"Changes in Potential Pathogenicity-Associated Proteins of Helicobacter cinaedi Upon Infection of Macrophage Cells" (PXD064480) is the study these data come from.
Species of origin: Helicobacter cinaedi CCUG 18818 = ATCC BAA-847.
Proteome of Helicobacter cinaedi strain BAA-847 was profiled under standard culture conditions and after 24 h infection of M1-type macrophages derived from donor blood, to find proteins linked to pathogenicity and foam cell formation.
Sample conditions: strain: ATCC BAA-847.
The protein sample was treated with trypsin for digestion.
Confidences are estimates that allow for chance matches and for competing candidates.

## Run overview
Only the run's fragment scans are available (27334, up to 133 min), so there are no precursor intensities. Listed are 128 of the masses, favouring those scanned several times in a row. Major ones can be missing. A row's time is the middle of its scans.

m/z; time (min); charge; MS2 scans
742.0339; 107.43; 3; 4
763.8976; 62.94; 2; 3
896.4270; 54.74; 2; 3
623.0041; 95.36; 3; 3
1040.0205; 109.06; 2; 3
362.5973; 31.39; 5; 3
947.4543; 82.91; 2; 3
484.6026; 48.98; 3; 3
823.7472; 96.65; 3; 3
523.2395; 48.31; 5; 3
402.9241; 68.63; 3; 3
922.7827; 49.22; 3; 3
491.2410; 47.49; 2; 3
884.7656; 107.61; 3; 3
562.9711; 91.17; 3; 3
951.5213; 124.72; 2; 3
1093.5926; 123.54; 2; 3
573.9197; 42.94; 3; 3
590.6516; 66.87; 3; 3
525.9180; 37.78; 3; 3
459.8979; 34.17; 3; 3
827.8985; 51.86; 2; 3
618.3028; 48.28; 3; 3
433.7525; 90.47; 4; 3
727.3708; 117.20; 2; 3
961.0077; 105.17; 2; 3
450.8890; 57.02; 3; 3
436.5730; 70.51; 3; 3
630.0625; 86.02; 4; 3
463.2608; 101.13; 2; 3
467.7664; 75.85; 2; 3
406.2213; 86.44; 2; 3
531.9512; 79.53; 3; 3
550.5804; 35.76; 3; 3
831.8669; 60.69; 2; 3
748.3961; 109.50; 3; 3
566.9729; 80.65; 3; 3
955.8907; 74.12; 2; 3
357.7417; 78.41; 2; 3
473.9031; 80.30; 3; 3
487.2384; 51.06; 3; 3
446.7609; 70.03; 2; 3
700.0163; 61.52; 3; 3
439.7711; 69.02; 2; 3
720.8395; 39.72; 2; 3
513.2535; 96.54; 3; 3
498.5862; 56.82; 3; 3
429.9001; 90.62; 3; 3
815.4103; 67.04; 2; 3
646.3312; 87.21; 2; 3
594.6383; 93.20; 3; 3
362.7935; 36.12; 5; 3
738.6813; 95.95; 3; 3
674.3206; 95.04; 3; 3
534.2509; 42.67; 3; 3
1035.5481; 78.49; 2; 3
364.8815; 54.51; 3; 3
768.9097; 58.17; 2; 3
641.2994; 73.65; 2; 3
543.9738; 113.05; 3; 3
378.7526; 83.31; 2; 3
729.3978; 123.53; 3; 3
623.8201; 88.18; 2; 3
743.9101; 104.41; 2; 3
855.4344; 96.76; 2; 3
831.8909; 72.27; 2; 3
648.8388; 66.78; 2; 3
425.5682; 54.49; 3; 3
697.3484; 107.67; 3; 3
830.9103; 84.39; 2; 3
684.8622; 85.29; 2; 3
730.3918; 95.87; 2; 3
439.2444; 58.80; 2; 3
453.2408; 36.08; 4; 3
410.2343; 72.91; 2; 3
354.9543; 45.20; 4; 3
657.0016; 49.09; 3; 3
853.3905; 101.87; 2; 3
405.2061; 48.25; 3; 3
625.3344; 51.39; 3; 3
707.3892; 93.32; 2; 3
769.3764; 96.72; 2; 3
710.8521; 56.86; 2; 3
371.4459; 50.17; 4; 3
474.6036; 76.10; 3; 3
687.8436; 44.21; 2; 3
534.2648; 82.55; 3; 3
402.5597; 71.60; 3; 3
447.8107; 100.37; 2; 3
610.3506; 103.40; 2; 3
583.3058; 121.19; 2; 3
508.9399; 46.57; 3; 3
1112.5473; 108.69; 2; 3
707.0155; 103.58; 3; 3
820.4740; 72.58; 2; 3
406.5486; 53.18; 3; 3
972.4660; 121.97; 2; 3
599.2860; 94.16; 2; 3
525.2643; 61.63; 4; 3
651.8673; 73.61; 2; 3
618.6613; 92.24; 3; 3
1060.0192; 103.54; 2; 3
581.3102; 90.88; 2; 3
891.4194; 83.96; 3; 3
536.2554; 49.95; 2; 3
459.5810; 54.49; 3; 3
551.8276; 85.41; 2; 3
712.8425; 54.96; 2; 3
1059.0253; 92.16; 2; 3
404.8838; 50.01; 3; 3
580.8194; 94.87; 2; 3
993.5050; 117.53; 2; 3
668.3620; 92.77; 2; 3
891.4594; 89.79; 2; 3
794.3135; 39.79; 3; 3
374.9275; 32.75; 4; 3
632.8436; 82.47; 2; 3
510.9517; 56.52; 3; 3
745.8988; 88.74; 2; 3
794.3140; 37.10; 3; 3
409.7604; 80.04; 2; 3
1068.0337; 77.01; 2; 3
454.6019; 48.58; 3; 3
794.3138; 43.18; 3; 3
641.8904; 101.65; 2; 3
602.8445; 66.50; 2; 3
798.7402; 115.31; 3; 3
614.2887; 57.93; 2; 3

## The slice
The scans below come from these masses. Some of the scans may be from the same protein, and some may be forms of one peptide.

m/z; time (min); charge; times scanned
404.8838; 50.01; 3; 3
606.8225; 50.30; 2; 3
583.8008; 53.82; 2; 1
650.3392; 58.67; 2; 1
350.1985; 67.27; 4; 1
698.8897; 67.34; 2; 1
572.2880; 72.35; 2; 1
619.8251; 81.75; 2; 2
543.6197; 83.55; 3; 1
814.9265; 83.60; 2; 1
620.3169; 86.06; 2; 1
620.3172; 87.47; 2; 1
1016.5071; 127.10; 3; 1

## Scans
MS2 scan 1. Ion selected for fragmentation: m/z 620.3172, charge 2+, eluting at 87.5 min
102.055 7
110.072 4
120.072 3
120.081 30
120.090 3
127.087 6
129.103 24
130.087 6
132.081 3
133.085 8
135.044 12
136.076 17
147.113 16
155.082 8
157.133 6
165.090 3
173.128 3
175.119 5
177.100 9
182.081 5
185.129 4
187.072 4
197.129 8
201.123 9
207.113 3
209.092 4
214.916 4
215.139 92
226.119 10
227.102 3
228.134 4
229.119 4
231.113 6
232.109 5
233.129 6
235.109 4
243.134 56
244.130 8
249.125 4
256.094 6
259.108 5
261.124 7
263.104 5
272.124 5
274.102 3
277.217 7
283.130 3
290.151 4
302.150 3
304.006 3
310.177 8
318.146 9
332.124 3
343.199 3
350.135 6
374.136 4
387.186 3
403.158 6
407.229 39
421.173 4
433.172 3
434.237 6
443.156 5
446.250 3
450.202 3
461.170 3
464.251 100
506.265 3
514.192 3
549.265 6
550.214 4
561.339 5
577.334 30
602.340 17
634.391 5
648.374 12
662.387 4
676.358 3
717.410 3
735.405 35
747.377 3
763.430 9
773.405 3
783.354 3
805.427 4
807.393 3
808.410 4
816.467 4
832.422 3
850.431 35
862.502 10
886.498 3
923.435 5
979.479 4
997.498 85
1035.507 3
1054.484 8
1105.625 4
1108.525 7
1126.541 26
Call: IEFN[Deamidated]SAIGPYK - 99%
Source protein: Glutamate dehydrogenase (gdhA, A0AAI8MPV1)
Assignments:
imm(E)	102.06
imm(F)	120.08
GP-CO internal	127.09
y1-H2O	129.10
y1-NH3	130.09
imm(Y)	136.08
y1	147.11
GP internal	155.08
AI-CO internal	157.13
AI internal	185.13
a2	215.14
PY-CO internal	233.13
FN[Deamidated]-CO internal	235.11
b2	243.13
N[Deamidated]SA-H2O internal	256.09
PY internal	261.12
FN[Deamidated] internal	263.10
N[Deamidated]SA internal	274.10
y2	310.18
GPY internal	318.15
FN[Deamidated]S-H2O internal	332.12
FN[Deamidated]S internal	350.14
N[Deamidated]SAI internal	387.19
y3	407.23
FN[Deamidated]SA internal	421.17
y4	464.25
y5	577.33
y6	648.37
y7	735.41
y8-H2O	832.42
y8	850.43
y9	997.50
y10-H2O	1108.53
y10	1126.54

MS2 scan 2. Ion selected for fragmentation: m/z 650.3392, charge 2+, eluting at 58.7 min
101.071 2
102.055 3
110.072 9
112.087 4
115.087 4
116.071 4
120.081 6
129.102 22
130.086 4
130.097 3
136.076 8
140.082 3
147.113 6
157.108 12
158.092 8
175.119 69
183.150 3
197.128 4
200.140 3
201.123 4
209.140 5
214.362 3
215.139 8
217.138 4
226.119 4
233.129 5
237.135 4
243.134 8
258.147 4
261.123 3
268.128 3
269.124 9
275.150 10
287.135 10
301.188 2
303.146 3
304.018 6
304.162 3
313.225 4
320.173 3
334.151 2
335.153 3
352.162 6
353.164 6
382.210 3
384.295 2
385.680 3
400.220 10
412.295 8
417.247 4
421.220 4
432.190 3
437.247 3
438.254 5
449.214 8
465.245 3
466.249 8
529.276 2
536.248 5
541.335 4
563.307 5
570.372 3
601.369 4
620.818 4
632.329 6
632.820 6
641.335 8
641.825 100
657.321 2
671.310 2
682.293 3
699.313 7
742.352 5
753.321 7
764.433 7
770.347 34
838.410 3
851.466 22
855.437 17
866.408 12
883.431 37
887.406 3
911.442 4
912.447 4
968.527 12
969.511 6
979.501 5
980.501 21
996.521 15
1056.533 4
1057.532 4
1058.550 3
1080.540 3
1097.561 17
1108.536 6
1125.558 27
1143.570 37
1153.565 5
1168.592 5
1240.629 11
Call: RYESYAILER - 99%
Source protein: Glutamate dehydrogenase (gdhA, A0AAI8MPV1)
Assignments:
imm(E)	102.06
imm(R-NH3)	112.09
imm(Y)	136.08
y1-H2O	157.11
y1-NH3	158.09
y1	175.12
LE-CO internal	215.14
LE internal	243.13
y2-NH3	287.14
y5²⁺	301.19
b2-NH3	303.15
y2	304.16
b2	320.17
b6²⁺	385.68
y3-NH3	400.22
y3	417.25
a3	421.22
b3-NH3	432.19
b3	449.21
b4	536.25
y5	601.37
p-H2O²⁺	641.34
p-NH3²⁺	641.83
b5-NH3	682.29
b5	699.31
a6	742.35
b6-NH3	753.32
y6	764.43
b6	770.35
y7	851.47
a7	855.44
b7-NH3	866.41
b7	883.43
a8	968.53
b8-NH3	979.50
y8	980.50
b8	996.52
a9	1097.56
b9-NH3	1108.54
b9	1125.56
y9	1143.57

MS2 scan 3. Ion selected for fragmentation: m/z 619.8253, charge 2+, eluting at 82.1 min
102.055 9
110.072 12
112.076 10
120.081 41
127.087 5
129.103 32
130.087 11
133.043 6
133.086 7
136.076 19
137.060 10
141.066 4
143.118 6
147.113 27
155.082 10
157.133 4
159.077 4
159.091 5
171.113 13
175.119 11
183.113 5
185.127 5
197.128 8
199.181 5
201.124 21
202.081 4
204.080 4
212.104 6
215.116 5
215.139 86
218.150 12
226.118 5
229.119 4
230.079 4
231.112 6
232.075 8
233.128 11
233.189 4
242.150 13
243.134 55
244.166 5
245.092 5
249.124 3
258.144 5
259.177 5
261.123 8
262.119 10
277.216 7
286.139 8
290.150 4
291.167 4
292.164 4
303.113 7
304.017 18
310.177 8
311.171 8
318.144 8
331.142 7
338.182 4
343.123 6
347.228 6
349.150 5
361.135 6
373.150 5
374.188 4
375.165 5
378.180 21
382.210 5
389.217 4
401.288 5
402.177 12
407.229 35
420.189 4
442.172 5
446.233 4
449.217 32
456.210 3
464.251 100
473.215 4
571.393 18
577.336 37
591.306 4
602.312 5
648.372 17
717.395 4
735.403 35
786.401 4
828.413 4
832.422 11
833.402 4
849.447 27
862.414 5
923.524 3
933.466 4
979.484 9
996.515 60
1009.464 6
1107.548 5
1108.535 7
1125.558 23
Relative to scan 1, this peptide measures about 0.98 Da lighter. Shared peaks include scan 1's b2, y1, y2, y3, y4, y5, y6 and y7. Shifted by that mass: scan 1's y8 to 849.45, y9 to 996.52, y10 to 1125.56.
Call: IEFNSAIGPYK - 99%
Source protein: Glutamate dehydrogenase (gdhA, A0AAI8MPV1)
Assignments:
imm(E)	102.06
imm(F)	120.08
GP-CO internal	127.09
y1-H2O	129.10
y1-NH3	130.09
imm(Y)	136.08
SA-H2O internal	141.07
IG-CO internal	143.12
y1	147.11
GP internal	155.08
AI-CO internal	157.13
SA internal	159.08
IG internal	171.11
AI internal	185.13
NS internal	202.08
a2	215.14
PY-CO internal	233.13
AIG internal	242.15
b2	243.13
PY internal	261.12
FN internal	262.12
y2-H2O	292.16
y2	310.18
GPY internal	318.14
FNS-H2O internal	331.14
FNS internal	349.15
y3-H2O	389.22
y3	407.23
FNSA internal	420.19
y4	464.25
y5	577.34
y6	648.37
y7-H2O	717.40
y7	735.40
b8	832.42
y8	849.45
y9-NH3	979.48
y9	996.52
y10-H2O	1107.55
y10-NH3	1108.54
y10	1125.56

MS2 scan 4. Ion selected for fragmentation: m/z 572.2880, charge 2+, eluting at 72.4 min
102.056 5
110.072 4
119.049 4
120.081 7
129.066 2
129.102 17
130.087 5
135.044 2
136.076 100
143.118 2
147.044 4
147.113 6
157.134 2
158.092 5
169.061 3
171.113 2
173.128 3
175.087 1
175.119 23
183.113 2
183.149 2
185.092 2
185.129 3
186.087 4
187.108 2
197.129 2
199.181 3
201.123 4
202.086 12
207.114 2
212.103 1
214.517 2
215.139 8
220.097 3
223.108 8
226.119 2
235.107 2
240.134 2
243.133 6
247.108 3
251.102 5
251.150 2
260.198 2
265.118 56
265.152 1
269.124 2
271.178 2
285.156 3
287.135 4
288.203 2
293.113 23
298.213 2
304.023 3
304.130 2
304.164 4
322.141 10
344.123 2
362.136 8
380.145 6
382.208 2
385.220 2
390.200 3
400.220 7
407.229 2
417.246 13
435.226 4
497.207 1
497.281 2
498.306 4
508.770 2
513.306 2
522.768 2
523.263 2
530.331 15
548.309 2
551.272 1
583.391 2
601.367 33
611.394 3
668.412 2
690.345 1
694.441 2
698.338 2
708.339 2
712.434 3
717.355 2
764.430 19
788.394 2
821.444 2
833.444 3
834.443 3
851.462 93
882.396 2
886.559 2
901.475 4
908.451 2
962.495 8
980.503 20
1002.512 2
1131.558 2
Compared with scan 2, the neutral mass is about 156.10 Da lighter. Shared peaks include scan 2's y1, y2, y3, y5, y6, y7 and y8. Moved by the same mass: that scan's b3 to 293.11 (b2 here), b4 to 380.15 (b3 here).
Call: YESYAILER - 99%
Source protein: Glutamate dehydrogenase (gdhA, A0AAI8MPV1)
Assignments:
imm(E)	102.06
imm(Y)	136.08
AI-CO internal	157.13
y1-NH3	158.09
y1	175.12
AI internal	185.13
YA-CO internal	207.11
LE-CO internal	215.14
SY-CO internal	223.11
YA internal	235.11
LE internal	243.13
SY internal	251.10
a2	265.12
y2-NH3	287.14
b2	293.11
AIL internal	298.21
SYA-H2O internal	304.13
y2	304.16
SYA internal	322.14
b3-H2O	362.14
b3	380.15
y3-NH3	400.22
y3	417.25
SYAI internal	435.23
y4-NH3	513.31
y4	530.33
y5	601.37
y6	764.43
y7-H2O	833.44
y7-NH3	834.44
y7	851.46
y8-H2O	962.50
y8	980.50

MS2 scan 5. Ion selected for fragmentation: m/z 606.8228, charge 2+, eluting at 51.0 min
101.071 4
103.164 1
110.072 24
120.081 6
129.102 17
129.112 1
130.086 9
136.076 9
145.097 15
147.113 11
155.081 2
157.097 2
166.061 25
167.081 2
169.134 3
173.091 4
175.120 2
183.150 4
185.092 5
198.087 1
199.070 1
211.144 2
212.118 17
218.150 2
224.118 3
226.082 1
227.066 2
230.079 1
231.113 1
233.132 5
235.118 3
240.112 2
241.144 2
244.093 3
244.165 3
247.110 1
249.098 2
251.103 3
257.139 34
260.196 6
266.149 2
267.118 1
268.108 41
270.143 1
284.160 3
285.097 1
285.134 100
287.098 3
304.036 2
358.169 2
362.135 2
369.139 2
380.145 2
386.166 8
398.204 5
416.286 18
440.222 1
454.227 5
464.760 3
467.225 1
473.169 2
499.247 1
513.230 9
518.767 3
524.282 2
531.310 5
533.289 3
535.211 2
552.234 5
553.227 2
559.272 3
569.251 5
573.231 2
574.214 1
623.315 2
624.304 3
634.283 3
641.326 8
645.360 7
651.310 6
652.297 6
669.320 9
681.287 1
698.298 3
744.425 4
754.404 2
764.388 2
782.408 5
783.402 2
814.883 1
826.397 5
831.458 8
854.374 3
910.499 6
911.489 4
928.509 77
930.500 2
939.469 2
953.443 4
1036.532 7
Call: FHPSVNDGVIK - 99%
Source protein: Glutamate dehydrogenase (gdhA, A0AAI8MPV1)
Assignments:
imm(H)	110.07
imm(F)	120.08
y1-H2O	129.10
y1-NH3	130.09
y1	147.11
GV internal	157.10
PS-H2O internal	167.08
PS internal	185.09
ND internal	230.08
HP internal	235.12
a2	257.14
y2	260.20
PSV-H2O internal	266.15
PSV internal	284.16
b2	285.13
NDG internal	287.10
VNDG internal	386.17
PSVN internal	398.20
y4	416.29
y9²⁺	464.76
PSVND internal	513.23
y10-H2O²⁺	524.28
y5	531.31
y10²⁺	533.29
y6	645.36
y7	744.43
y8	831.46
b8	854.37
y9-H2O	910.50
y9-NH3	911.49
y9	928.51
b9	953.44

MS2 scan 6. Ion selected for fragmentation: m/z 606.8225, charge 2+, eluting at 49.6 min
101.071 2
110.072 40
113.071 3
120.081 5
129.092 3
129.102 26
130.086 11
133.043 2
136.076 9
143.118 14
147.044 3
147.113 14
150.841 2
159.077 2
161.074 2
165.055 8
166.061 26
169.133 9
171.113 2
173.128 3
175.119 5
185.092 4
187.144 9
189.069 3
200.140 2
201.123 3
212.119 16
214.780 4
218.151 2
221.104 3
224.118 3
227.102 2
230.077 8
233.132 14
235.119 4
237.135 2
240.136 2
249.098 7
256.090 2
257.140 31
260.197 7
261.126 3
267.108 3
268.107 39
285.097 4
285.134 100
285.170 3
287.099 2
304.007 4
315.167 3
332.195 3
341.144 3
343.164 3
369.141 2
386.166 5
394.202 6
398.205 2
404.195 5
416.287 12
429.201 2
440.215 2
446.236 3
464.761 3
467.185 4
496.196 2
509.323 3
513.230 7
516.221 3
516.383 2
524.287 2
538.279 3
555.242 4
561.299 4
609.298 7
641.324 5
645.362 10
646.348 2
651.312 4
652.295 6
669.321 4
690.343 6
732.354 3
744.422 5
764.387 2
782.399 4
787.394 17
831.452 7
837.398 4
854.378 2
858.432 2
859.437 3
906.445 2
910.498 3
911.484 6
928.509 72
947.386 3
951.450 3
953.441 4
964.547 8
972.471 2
Same precursor as scan 5. Shared peaks include scan 5's y1, y2, y4, y6, y7, y8, y9 and y9²⁺.
Call: FHPSVNDGVIK - 99%
Source protein: Glutamate dehydrogenase (gdhA, A0AAI8MPV1)
Assignments:
imm(H)	110.07
imm(F)	120.08
y1-H2O	129.10
y1-NH3	130.09
y1	147.11
PS internal	185.09
ND internal	230.08
HP internal	235.12
a2	257.14
y2	260.20
b2	285.13
NDG internal	287.10
VNDG internal	386.17
PSVN internal	398.21
y4	416.29
y9²⁺	464.76
PSVND internal	513.23
y10-H2O²⁺	524.29
y6	645.36
y7	744.42
y8	831.45
b8	854.38
y9-H2O	910.50
y9-NH3	911.48
y9	928.51
b9	953.44

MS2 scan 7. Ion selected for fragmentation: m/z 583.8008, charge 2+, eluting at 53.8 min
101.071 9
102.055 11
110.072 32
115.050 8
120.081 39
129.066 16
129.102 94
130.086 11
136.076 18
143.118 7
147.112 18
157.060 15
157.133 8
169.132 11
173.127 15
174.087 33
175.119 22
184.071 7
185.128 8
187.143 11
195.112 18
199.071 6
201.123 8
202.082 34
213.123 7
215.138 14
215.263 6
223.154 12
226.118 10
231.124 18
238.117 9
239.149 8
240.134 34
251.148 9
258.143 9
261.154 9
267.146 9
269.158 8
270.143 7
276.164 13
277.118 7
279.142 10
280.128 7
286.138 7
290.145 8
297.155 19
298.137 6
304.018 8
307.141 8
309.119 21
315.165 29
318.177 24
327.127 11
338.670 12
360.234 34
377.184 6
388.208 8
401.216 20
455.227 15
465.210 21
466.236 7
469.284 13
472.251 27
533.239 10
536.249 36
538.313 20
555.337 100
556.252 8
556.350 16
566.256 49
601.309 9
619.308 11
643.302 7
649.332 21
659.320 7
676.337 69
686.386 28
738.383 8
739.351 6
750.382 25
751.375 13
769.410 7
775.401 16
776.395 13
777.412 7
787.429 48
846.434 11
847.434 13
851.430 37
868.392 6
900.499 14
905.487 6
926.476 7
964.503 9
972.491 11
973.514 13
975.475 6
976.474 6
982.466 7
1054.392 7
Call: NSLTTLAM[Oxidation]GGGK at M+1 - 99%
Source protein: Glutamate dehydrogenase (gdhA, A0AAI8MPV1)
Assignments:
y1-H2O	129.10
y1-NH3	130.09
y1	147.11
a2	174.09
b2-H2O	184.07
b2	202.08
y3	261.15
b3-H2O	297.16
b3-NH3	298.14
b3	315.17
y4	318.18
y5-CH4SO	401.22
y5	465.21
y6-CH4SO	472.25
y6	536.25
y7	649.33
y8-CH4SO	686.39
y8	750.38
y9-CH4SO	787.43
y9	851.43
y10	964.50

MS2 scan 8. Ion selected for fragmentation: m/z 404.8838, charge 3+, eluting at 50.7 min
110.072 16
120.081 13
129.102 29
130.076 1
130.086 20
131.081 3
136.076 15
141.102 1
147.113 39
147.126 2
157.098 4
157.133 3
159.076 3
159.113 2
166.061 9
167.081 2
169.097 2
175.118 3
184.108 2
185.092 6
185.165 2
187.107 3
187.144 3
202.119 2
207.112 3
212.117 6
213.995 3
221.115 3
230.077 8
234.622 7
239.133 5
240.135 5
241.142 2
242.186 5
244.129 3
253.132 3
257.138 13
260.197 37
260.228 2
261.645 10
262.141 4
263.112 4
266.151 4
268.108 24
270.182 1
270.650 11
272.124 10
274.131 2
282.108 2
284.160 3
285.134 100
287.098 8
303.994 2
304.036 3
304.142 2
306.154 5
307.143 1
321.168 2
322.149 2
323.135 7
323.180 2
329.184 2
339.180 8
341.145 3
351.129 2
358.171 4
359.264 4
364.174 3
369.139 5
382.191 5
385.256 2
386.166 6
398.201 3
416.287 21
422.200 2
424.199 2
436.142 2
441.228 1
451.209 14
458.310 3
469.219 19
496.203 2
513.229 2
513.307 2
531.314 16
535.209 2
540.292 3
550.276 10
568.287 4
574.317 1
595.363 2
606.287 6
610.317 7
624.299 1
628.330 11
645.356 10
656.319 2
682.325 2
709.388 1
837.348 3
The same neutral mass as scan 6, at another charge. Recurring here: scan 6's b2, y1, y2, y4 and y6.
Call: FHPSVNDGVIK - 99%
Source protein: Glutamate dehydrogenase (gdhA, A0AAI8MPV1)
Assignments:
imm(H)	110.07
imm(F)	120.08
y1-H2O	129.10
y1-NH3	130.09
y1	147.11
GV internal	157.10
SV-CO internal	159.11
PS-H2O internal	167.08
SV-H2O internal	169.10
PS internal	185.09
SV internal	187.11
ND internal	230.08
y2-H2O	242.19
a2	257.14
y2	260.20
PSV-H2O internal	266.15
GVI internal	270.18
DGV internal	272.12
PSV internal	284.16
b2	285.13
NDG internal	287.10
HPS-H2O internal	304.14
HPS internal	322.15
y6²⁺	323.18
y3	359.26
b3-H2O	364.17
b3	382.19
VNDG internal	386.17
PSVN internal	398.20
y4	416.29
a4	441.23
b4-H2O	451.21
b4	469.22
PSVND internal	513.23
y5-H2O	513.31
y5	531.31
a5	540.29
b5-H2O	550.28
b5	568.29
y6-NH3	628.33
y6	645.36
b6	682.33
b8-NH3	837.35

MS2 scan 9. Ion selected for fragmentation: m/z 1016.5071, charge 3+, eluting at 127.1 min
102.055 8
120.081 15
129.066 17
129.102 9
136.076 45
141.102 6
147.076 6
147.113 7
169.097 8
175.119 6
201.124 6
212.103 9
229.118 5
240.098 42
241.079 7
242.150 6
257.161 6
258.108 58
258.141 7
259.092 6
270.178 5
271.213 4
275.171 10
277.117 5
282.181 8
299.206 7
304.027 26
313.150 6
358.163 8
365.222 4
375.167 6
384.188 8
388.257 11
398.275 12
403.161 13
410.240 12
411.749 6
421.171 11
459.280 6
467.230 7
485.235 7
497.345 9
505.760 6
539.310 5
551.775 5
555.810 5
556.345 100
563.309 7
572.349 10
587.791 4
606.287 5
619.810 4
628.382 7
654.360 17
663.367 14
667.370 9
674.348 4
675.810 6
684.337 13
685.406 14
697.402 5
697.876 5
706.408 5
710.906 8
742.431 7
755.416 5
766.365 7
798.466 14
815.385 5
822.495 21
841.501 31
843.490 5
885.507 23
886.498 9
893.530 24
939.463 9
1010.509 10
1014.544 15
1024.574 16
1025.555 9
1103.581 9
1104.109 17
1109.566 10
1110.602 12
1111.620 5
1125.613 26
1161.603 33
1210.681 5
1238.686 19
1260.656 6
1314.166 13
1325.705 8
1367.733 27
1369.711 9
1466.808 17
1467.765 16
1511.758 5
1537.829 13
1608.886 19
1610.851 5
Call: EQYPSQTLFHQAVEEVFESLEPALQK - 90%
Source protein: Glutamate dehydrogenase (gdhA, A0AAI8MPV1)
Assignments:
a1	102.06
imm(F)	120.08
y1-H2O	129.10
imm(Y)	136.08
y1	147.11
b2-H2O	240.10
b2-NH3	241.08
y2-H2O	257.16
b2	258.11
y2-NH3	258.14
y2	275.17
PAL internal	282.18
PSQ internal	313.15
y3	388.26
b3-H2O	403.16
PALQ internal	410.24
b3	421.17
y5	556.35
y6-H2O	667.37
PSQTLF internal	674.35
y7	798.47
y8	885.51
p-H2O³⁺	1010.51
y9	1014.54
y10	1161.60
y23²⁺	1314.17
Likely co-fragmented peptide: KGIVVMNVPTANTIAAVELTMAHLINAVR/3 at m/z 1016.23, with y1 175.12, b3 299.21, b4 398.28, b5 497.35, y5 572.35, b6 628.38, b7 742.43, y7 822.50, y8 893.53, y9 1024.57, y10 1125.61, y13 1466.81, y15 1608.89

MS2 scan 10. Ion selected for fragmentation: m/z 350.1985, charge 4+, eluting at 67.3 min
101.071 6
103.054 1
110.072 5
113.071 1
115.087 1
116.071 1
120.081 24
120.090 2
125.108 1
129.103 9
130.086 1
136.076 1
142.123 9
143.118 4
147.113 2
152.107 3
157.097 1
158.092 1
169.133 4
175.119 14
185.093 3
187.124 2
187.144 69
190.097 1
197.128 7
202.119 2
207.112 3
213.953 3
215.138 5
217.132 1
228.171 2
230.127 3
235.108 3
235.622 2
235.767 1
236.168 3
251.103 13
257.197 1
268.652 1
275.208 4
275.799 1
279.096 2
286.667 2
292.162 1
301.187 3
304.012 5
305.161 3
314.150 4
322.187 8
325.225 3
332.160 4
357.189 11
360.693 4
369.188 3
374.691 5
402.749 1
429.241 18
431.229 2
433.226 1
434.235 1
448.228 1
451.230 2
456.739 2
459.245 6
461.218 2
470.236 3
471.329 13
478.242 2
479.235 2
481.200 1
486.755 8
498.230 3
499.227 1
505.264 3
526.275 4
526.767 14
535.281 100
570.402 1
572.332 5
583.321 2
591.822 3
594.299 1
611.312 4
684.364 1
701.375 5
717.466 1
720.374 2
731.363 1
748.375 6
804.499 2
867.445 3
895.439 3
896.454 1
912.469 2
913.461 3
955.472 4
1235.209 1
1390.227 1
Call: LTIPDREIHFR at M+1 - 99%
Source protein: Glutamate dehydrogenase (gdhA, A0AAI8MPV1)
Assignments:
imm(H)	110.07
imm(F)	120.08
y1-NH3	158.09
y1	175.12
a2	187.14
b2-H2O	197.13
b2	215.14
y3²⁺	230.13
y4²⁺	286.67
y2-NH3	305.16
y2	322.19
y8³⁺	357.19
PDR internal	369.19
y6²⁺	429.24
y3	459.25
y7-NH3²⁺	478.24
y7²⁺	486.76
PDRE internal	498.23
y8-H2O²⁺	526.28
y8-NH3²⁺	526.77
y8²⁺	535.28
y4	572.33
y9²⁺	591.82
PDREI internal	611.31
y5	701.38
PDREIH internal	748.38
y7-NH3	955.47

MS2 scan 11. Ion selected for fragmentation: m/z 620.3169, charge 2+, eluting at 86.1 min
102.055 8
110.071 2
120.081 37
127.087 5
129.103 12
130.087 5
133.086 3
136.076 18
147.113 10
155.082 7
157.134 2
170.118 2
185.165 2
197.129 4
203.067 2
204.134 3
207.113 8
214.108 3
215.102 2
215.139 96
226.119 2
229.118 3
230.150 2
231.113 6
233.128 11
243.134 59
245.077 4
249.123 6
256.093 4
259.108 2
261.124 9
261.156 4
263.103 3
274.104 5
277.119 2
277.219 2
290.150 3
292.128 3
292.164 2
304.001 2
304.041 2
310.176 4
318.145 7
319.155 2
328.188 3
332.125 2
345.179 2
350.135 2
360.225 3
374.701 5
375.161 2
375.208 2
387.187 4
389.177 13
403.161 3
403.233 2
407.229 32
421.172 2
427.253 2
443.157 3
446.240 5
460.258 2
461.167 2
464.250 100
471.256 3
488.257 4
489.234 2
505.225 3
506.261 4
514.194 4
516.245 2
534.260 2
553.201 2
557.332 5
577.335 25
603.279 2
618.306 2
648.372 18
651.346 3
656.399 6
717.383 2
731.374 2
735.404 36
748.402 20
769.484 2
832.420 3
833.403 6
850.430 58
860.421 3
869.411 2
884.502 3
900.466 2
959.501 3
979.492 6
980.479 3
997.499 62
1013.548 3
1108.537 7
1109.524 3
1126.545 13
Same precursor as scan 1. The peaks in common include scan 1's y3, y4, y5, y6, y7, y8, y9 and y10.
Call: IEFN[Deamidated]SAIGPYK - 99%
Source protein: Glutamate dehydrogenase (gdhA, A0AAI8MPV1)
Assignments:
imm(E)	102.06
imm(F)	120.08
GP-CO internal	127.09
y1-H2O	129.10
y1-NH3	130.09
imm(Y)	136.08
y1	147.11
GP internal	155.08
N[Deamidated]S internal	203.07
a2	215.14
PY-CO internal	233.13
b2	243.13
EF-CO internal	249.12
N[Deamidated]SA-H2O internal	256.09
EF-H2O internal	259.11
PY internal	261.12
FN[Deamidated] internal	263.10
N[Deamidated]SA internal	274.10
EF internal	277.12
y2-H2O	292.16
y2	310.18
GPY internal	318.15
FN[Deamidated]S-H2O internal	332.13
FN[Deamidated]S internal	350.14
N[Deamidated]SAI internal	387.19
y3	407.23
FN[Deamidated]SA internal	421.17
y4-H2O	446.24
y4	464.25
b4	505.23
y5	577.34
y6	648.37
y7	735.40
y8-H2O	832.42
b8	833.40
y8	850.43
y9-H2O	979.49
y9-NH3	980.48
y9	997.50
y10-H2O	1108.54
y10-NH3	1109.52
y10	1126.55

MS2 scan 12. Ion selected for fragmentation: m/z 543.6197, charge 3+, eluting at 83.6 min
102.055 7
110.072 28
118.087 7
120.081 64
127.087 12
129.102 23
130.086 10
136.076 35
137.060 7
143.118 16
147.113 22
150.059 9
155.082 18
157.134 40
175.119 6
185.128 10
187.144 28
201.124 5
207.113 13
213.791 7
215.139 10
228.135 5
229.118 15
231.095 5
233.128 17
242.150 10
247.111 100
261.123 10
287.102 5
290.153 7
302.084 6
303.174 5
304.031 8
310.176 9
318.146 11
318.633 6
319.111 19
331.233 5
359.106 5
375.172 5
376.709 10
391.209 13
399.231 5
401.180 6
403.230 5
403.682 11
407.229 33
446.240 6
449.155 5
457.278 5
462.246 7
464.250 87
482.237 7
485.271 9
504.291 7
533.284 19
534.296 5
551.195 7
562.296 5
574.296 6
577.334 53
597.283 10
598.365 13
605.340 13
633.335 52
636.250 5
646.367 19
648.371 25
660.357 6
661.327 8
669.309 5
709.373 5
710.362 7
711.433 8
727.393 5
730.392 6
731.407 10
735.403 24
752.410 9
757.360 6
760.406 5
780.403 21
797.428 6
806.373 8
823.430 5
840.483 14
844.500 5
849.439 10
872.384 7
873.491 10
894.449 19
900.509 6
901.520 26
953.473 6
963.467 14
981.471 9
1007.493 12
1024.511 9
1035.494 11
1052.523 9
Against scan 3, the neutral mass is about 390.20 Da heavier. Recurring here: that scan's y1, y2, y3, y4, y5, y6, y7 and y8. Shifted by that mass: that scan's b2 to 633.34 (b5 here).
Call: AYRIEFNSAIGPYK - 99%
Source protein: Glutamate dehydrogenase (gdhA, A0AAI8MPV1)
Assignments:
imm(E)	102.06
imm(F)	120.08
y1-H2O	129.10
y1-NH3	130.09
imm(Y)	136.08
y1	147.11
a2	207.11
AIG internal	242.15
y2	310.18
GPY internal	318.15
b3	391.21
y3	407.23
y4-H2O	446.24
y4	464.25
b8-H2O²⁺	482.24
b4	504.29
YRIE internal	562.30
b10-H2O²⁺	574.30
y5	577.33
a5	605.34
b5	633.34
y6	648.37
y7	735.40
a6	752.41
b6	780.40
y8	849.44
b7	894.45
b8-H2O	963.47
b8	981.47
b9-NH3	1035.49
b9	1052.52

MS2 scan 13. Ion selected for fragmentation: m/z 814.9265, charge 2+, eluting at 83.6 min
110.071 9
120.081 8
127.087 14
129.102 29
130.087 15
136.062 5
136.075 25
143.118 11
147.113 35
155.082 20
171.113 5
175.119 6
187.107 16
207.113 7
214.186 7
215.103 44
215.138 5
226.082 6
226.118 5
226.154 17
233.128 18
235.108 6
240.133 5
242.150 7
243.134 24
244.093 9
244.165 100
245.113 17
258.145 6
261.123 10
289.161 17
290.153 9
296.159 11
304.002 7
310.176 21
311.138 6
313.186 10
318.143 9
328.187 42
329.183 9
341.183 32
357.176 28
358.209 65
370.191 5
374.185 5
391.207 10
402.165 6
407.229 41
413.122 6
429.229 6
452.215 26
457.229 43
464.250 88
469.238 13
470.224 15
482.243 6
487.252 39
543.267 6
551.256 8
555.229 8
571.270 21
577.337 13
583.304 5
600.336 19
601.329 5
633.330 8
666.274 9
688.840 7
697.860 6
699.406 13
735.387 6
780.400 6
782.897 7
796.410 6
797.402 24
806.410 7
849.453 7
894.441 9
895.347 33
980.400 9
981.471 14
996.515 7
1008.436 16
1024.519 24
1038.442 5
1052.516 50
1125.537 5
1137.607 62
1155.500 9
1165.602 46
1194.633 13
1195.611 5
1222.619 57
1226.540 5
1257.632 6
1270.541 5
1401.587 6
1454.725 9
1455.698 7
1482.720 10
Same neutral mass as scan 12, in a different charge state and at about the same time. The peaks in common include that scan's b8, b9, y1, y2, y3, y4, y5 and y8.
Call: AYRIEFNSAIGPYK - 99%
Source protein: Glutamate dehydrogenase (gdhA, A0AAI8MPV1)
Assignments:
imm(F)	120.08
y1-H2O	129.10
y1-NH3	130.09
imm(Y)	136.08
y1	147.11
a2	207.11
b2	235.11
AIG internal	242.15
y2	310.18
GPY internal	318.14
SAIG internal	329.18
b3-NH3	374.19
b3	391.21
y3	407.23
y4	464.25
b8-H2O²⁺	482.24
y5	577.34
b10²⁺	583.30
b5	633.33
b6	780.40
p-NH3²⁺	806.41
y8	849.45
b7	894.44
b8	981.47
y9	996.52
a9	1024.52
b9	1052.52
a10	1137.61
b10	1165.60
a11	1194.63
b11	1222.62
b13	1482.72

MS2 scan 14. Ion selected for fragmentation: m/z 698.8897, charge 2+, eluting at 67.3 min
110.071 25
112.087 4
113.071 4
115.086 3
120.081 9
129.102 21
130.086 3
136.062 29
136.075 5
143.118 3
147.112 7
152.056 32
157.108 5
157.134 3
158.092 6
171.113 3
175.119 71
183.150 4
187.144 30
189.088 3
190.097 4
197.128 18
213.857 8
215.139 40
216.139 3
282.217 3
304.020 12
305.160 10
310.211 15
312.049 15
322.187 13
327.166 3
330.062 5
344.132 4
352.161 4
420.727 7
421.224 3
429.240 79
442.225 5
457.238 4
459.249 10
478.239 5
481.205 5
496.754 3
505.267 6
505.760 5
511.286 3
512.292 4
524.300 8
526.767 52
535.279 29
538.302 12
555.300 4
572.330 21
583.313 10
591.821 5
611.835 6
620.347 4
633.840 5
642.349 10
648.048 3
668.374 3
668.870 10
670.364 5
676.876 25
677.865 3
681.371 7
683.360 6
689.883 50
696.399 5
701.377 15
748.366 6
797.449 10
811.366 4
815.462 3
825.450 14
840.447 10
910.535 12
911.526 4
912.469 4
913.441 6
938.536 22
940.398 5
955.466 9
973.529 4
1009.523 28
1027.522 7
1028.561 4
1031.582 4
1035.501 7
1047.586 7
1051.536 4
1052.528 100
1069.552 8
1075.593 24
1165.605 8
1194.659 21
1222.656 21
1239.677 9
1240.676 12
Call: LTIPDREIHFR - 99%
Source protein: Glutamate dehydrogenase (gdhA, A0AAI8MPV1)
Assignments:
imm(H)	110.07
imm(R-NH3)	112.09
imm(F)	120.08
y1-H2O	157.11
y1-NH3	158.09
y1	175.12
a2	187.14
b2-H2O	197.13
b2	215.14
y2-NH3	305.16
b3-H2O	310.21
y2	322.19
y6-NH3²⁺	420.73
y6²⁺	429.24
y3-NH3	442.23
y3	459.25
y7-NH3²⁺	478.24
y8-NH3²⁺	526.77
y8²⁺	535.28
b9²⁺	538.30
y4-NH3	555.30
y4	572.33
y9-NH3²⁺	583.31
y9²⁺	591.82
b10²⁺	611.84
y10-NH3²⁺	633.84
y10²⁺	642.35
y5-H2O	683.36
p-H2O²⁺	689.88
b6	696.40
y5	701.38
a7	797.45
b7	825.45
y6-NH3	840.45
a8	910.54
b8	938.54
y7-NH3	955.47
y8-H2O	1051.54
y8-NH3	1052.53
y8	1069.55
b9	1075.59
y9-NH3	1165.61
a10	1194.66
b10	1222.66

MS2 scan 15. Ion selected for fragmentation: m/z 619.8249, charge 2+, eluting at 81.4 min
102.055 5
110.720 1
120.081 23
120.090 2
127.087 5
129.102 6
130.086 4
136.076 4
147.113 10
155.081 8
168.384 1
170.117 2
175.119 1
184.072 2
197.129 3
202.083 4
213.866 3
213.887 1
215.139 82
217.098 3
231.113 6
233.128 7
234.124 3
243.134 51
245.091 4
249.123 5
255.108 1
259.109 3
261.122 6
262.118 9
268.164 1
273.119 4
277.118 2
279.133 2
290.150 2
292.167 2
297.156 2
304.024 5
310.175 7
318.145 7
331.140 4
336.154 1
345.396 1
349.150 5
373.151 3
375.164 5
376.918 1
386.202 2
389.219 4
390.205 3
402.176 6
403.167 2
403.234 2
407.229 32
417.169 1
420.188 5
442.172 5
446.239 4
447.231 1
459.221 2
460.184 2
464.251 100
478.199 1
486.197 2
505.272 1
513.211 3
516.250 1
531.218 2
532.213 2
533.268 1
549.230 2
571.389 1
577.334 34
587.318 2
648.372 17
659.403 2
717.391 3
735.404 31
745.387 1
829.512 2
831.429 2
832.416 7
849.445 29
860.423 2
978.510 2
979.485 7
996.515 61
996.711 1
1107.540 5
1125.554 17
The same precursor as scan 3. The peaks in common include scan 3's y3, y4, y5, y6, y7, y8, y9 and y10.
Call: IEFNSAIGPYK - 99%
Source protein: Glutamate dehydrogenase (gdhA, A0AAI8MPV1)
Assignments:
imm(E)	102.06
imm(F)	120.08
GP-CO internal	127.09
y1-H2O	129.10
y1-NH3	130.09
imm(Y)	136.08
y1	147.11
GP internal	155.08
NS-H2O internal	184.07
NS internal	202.08
a2	215.14
PY-CO internal	233.13
FN-CO internal	234.12
b2	243.13
EF-CO internal	249.12
NSA-H2O internal	255.11
EF-H2O internal	259.11
PY internal	261.12
FN internal	262.12
IGP internal	268.16
NSA internal	273.12
EF internal	277.12
y2-H2O	292.17
y2	310.18
GPY internal	318.15
FNS-H2O internal	331.14
FNS internal	349.15
NSAI internal	386.20
y3-H2O	389.22
b3	390.21
y3	407.23
FNSA internal	420.19
y4-H2O	446.24
y4	464.25
y5	577.33
y6	648.37
y7-H2O	717.39
y7	735.40
y8-H2O	831.43
b8	832.42
y8	849.45
y9-H2O	978.51
y9-NH3	979.49
y9	996.52
y10-H2O	1107.54
y10	1125.55

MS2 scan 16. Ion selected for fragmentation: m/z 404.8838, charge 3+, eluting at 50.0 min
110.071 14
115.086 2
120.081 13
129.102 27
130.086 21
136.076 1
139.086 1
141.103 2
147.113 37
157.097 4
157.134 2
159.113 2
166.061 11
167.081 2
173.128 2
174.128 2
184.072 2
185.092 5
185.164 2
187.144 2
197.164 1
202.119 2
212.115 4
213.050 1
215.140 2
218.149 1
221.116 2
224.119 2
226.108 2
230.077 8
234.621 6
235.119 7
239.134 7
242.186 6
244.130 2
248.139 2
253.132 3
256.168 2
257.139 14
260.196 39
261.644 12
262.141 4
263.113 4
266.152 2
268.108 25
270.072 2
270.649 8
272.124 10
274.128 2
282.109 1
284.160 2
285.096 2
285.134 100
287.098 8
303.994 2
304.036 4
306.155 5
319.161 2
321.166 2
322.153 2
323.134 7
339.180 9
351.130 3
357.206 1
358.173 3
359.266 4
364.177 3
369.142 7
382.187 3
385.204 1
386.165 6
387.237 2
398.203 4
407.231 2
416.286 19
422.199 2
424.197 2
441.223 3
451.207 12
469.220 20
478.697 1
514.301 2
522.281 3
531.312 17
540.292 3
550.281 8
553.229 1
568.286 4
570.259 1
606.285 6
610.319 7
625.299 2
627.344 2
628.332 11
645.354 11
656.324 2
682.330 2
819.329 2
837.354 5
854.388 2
Same precursor as scan 8. Recurring here: that scan's b5, b6, y1, y2, y3, y4, y5 and y6.
Call: FHPSVNDGVIK - 99%
Source protein: Glutamate dehydrogenase (gdhA, A0AAI8MPV1)
Assignments:
imm(H)	110.07
imm(F)	120.08
y1-H2O	129.10
y1-NH3	130.09
y1	147.11
GV internal	157.10
PS-H2O internal	167.08
PS internal	185.09
b4-H2O²⁺	226.11
ND internal	230.08
HP internal	235.12
y2-H2O	242.19
a2	257.14
y2	260.20
DGV internal	272.12
PSV internal	284.16
b2	285.13
NDG internal	287.10
HPS internal	322.15
y3	359.27
b3-H2O	364.18
b3	382.19
VNDG internal	386.17
PSVN internal	398.20
y4	416.29
a4	441.22
b4-H2O	451.21
b4	469.22
y5	531.31
a5	540.29
b5-H2O	550.28
b5	568.29
y6-H2O	627.34
y6-NH3	628.33
y6	645.35
b6	682.33
b8-NH3	837.35

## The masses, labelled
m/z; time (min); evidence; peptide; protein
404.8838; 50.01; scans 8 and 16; FHPSVNDGVIK; gdhA
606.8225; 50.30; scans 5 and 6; FHPSVNDGVIK; gdhA
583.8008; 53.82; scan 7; NSLTTLAM[Oxidation]GGGK at M+1; gdhA
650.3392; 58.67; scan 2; RYESYAILER; gdhA
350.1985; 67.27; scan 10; LTIPDREIHFR at M+1; gdhA
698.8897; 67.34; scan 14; LTIPDREIHFR; gdhA
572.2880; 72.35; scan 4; YESYAILER; gdhA
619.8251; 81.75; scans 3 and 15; IEFNSAIGPYK; gdhA
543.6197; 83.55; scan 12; AYRIEFNSAIGPYK; gdhA
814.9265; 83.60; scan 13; AYRIEFNSAIGPYK; gdhA
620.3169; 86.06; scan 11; IEFN[Deamidated]SAIGPYK; gdhA
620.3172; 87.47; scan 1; IEFN[Deamidated]SAIGPYK; gdhA
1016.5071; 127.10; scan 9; EQYPSQTLFHQAVEEVFESLEPALQK; gdhA

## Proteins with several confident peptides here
- Scans 1, 2, 3, 4, 5, 6, 7, 8, 9, 10, 11, 12, 13, 14, 15 and 16: 8 peptides of Glutamate dehydrogenase (gdhA, A0AAI8MPV1). These scans cover residues 13-38, 41-61, 76-89, 94-104 and 114-125 of its 450 residues.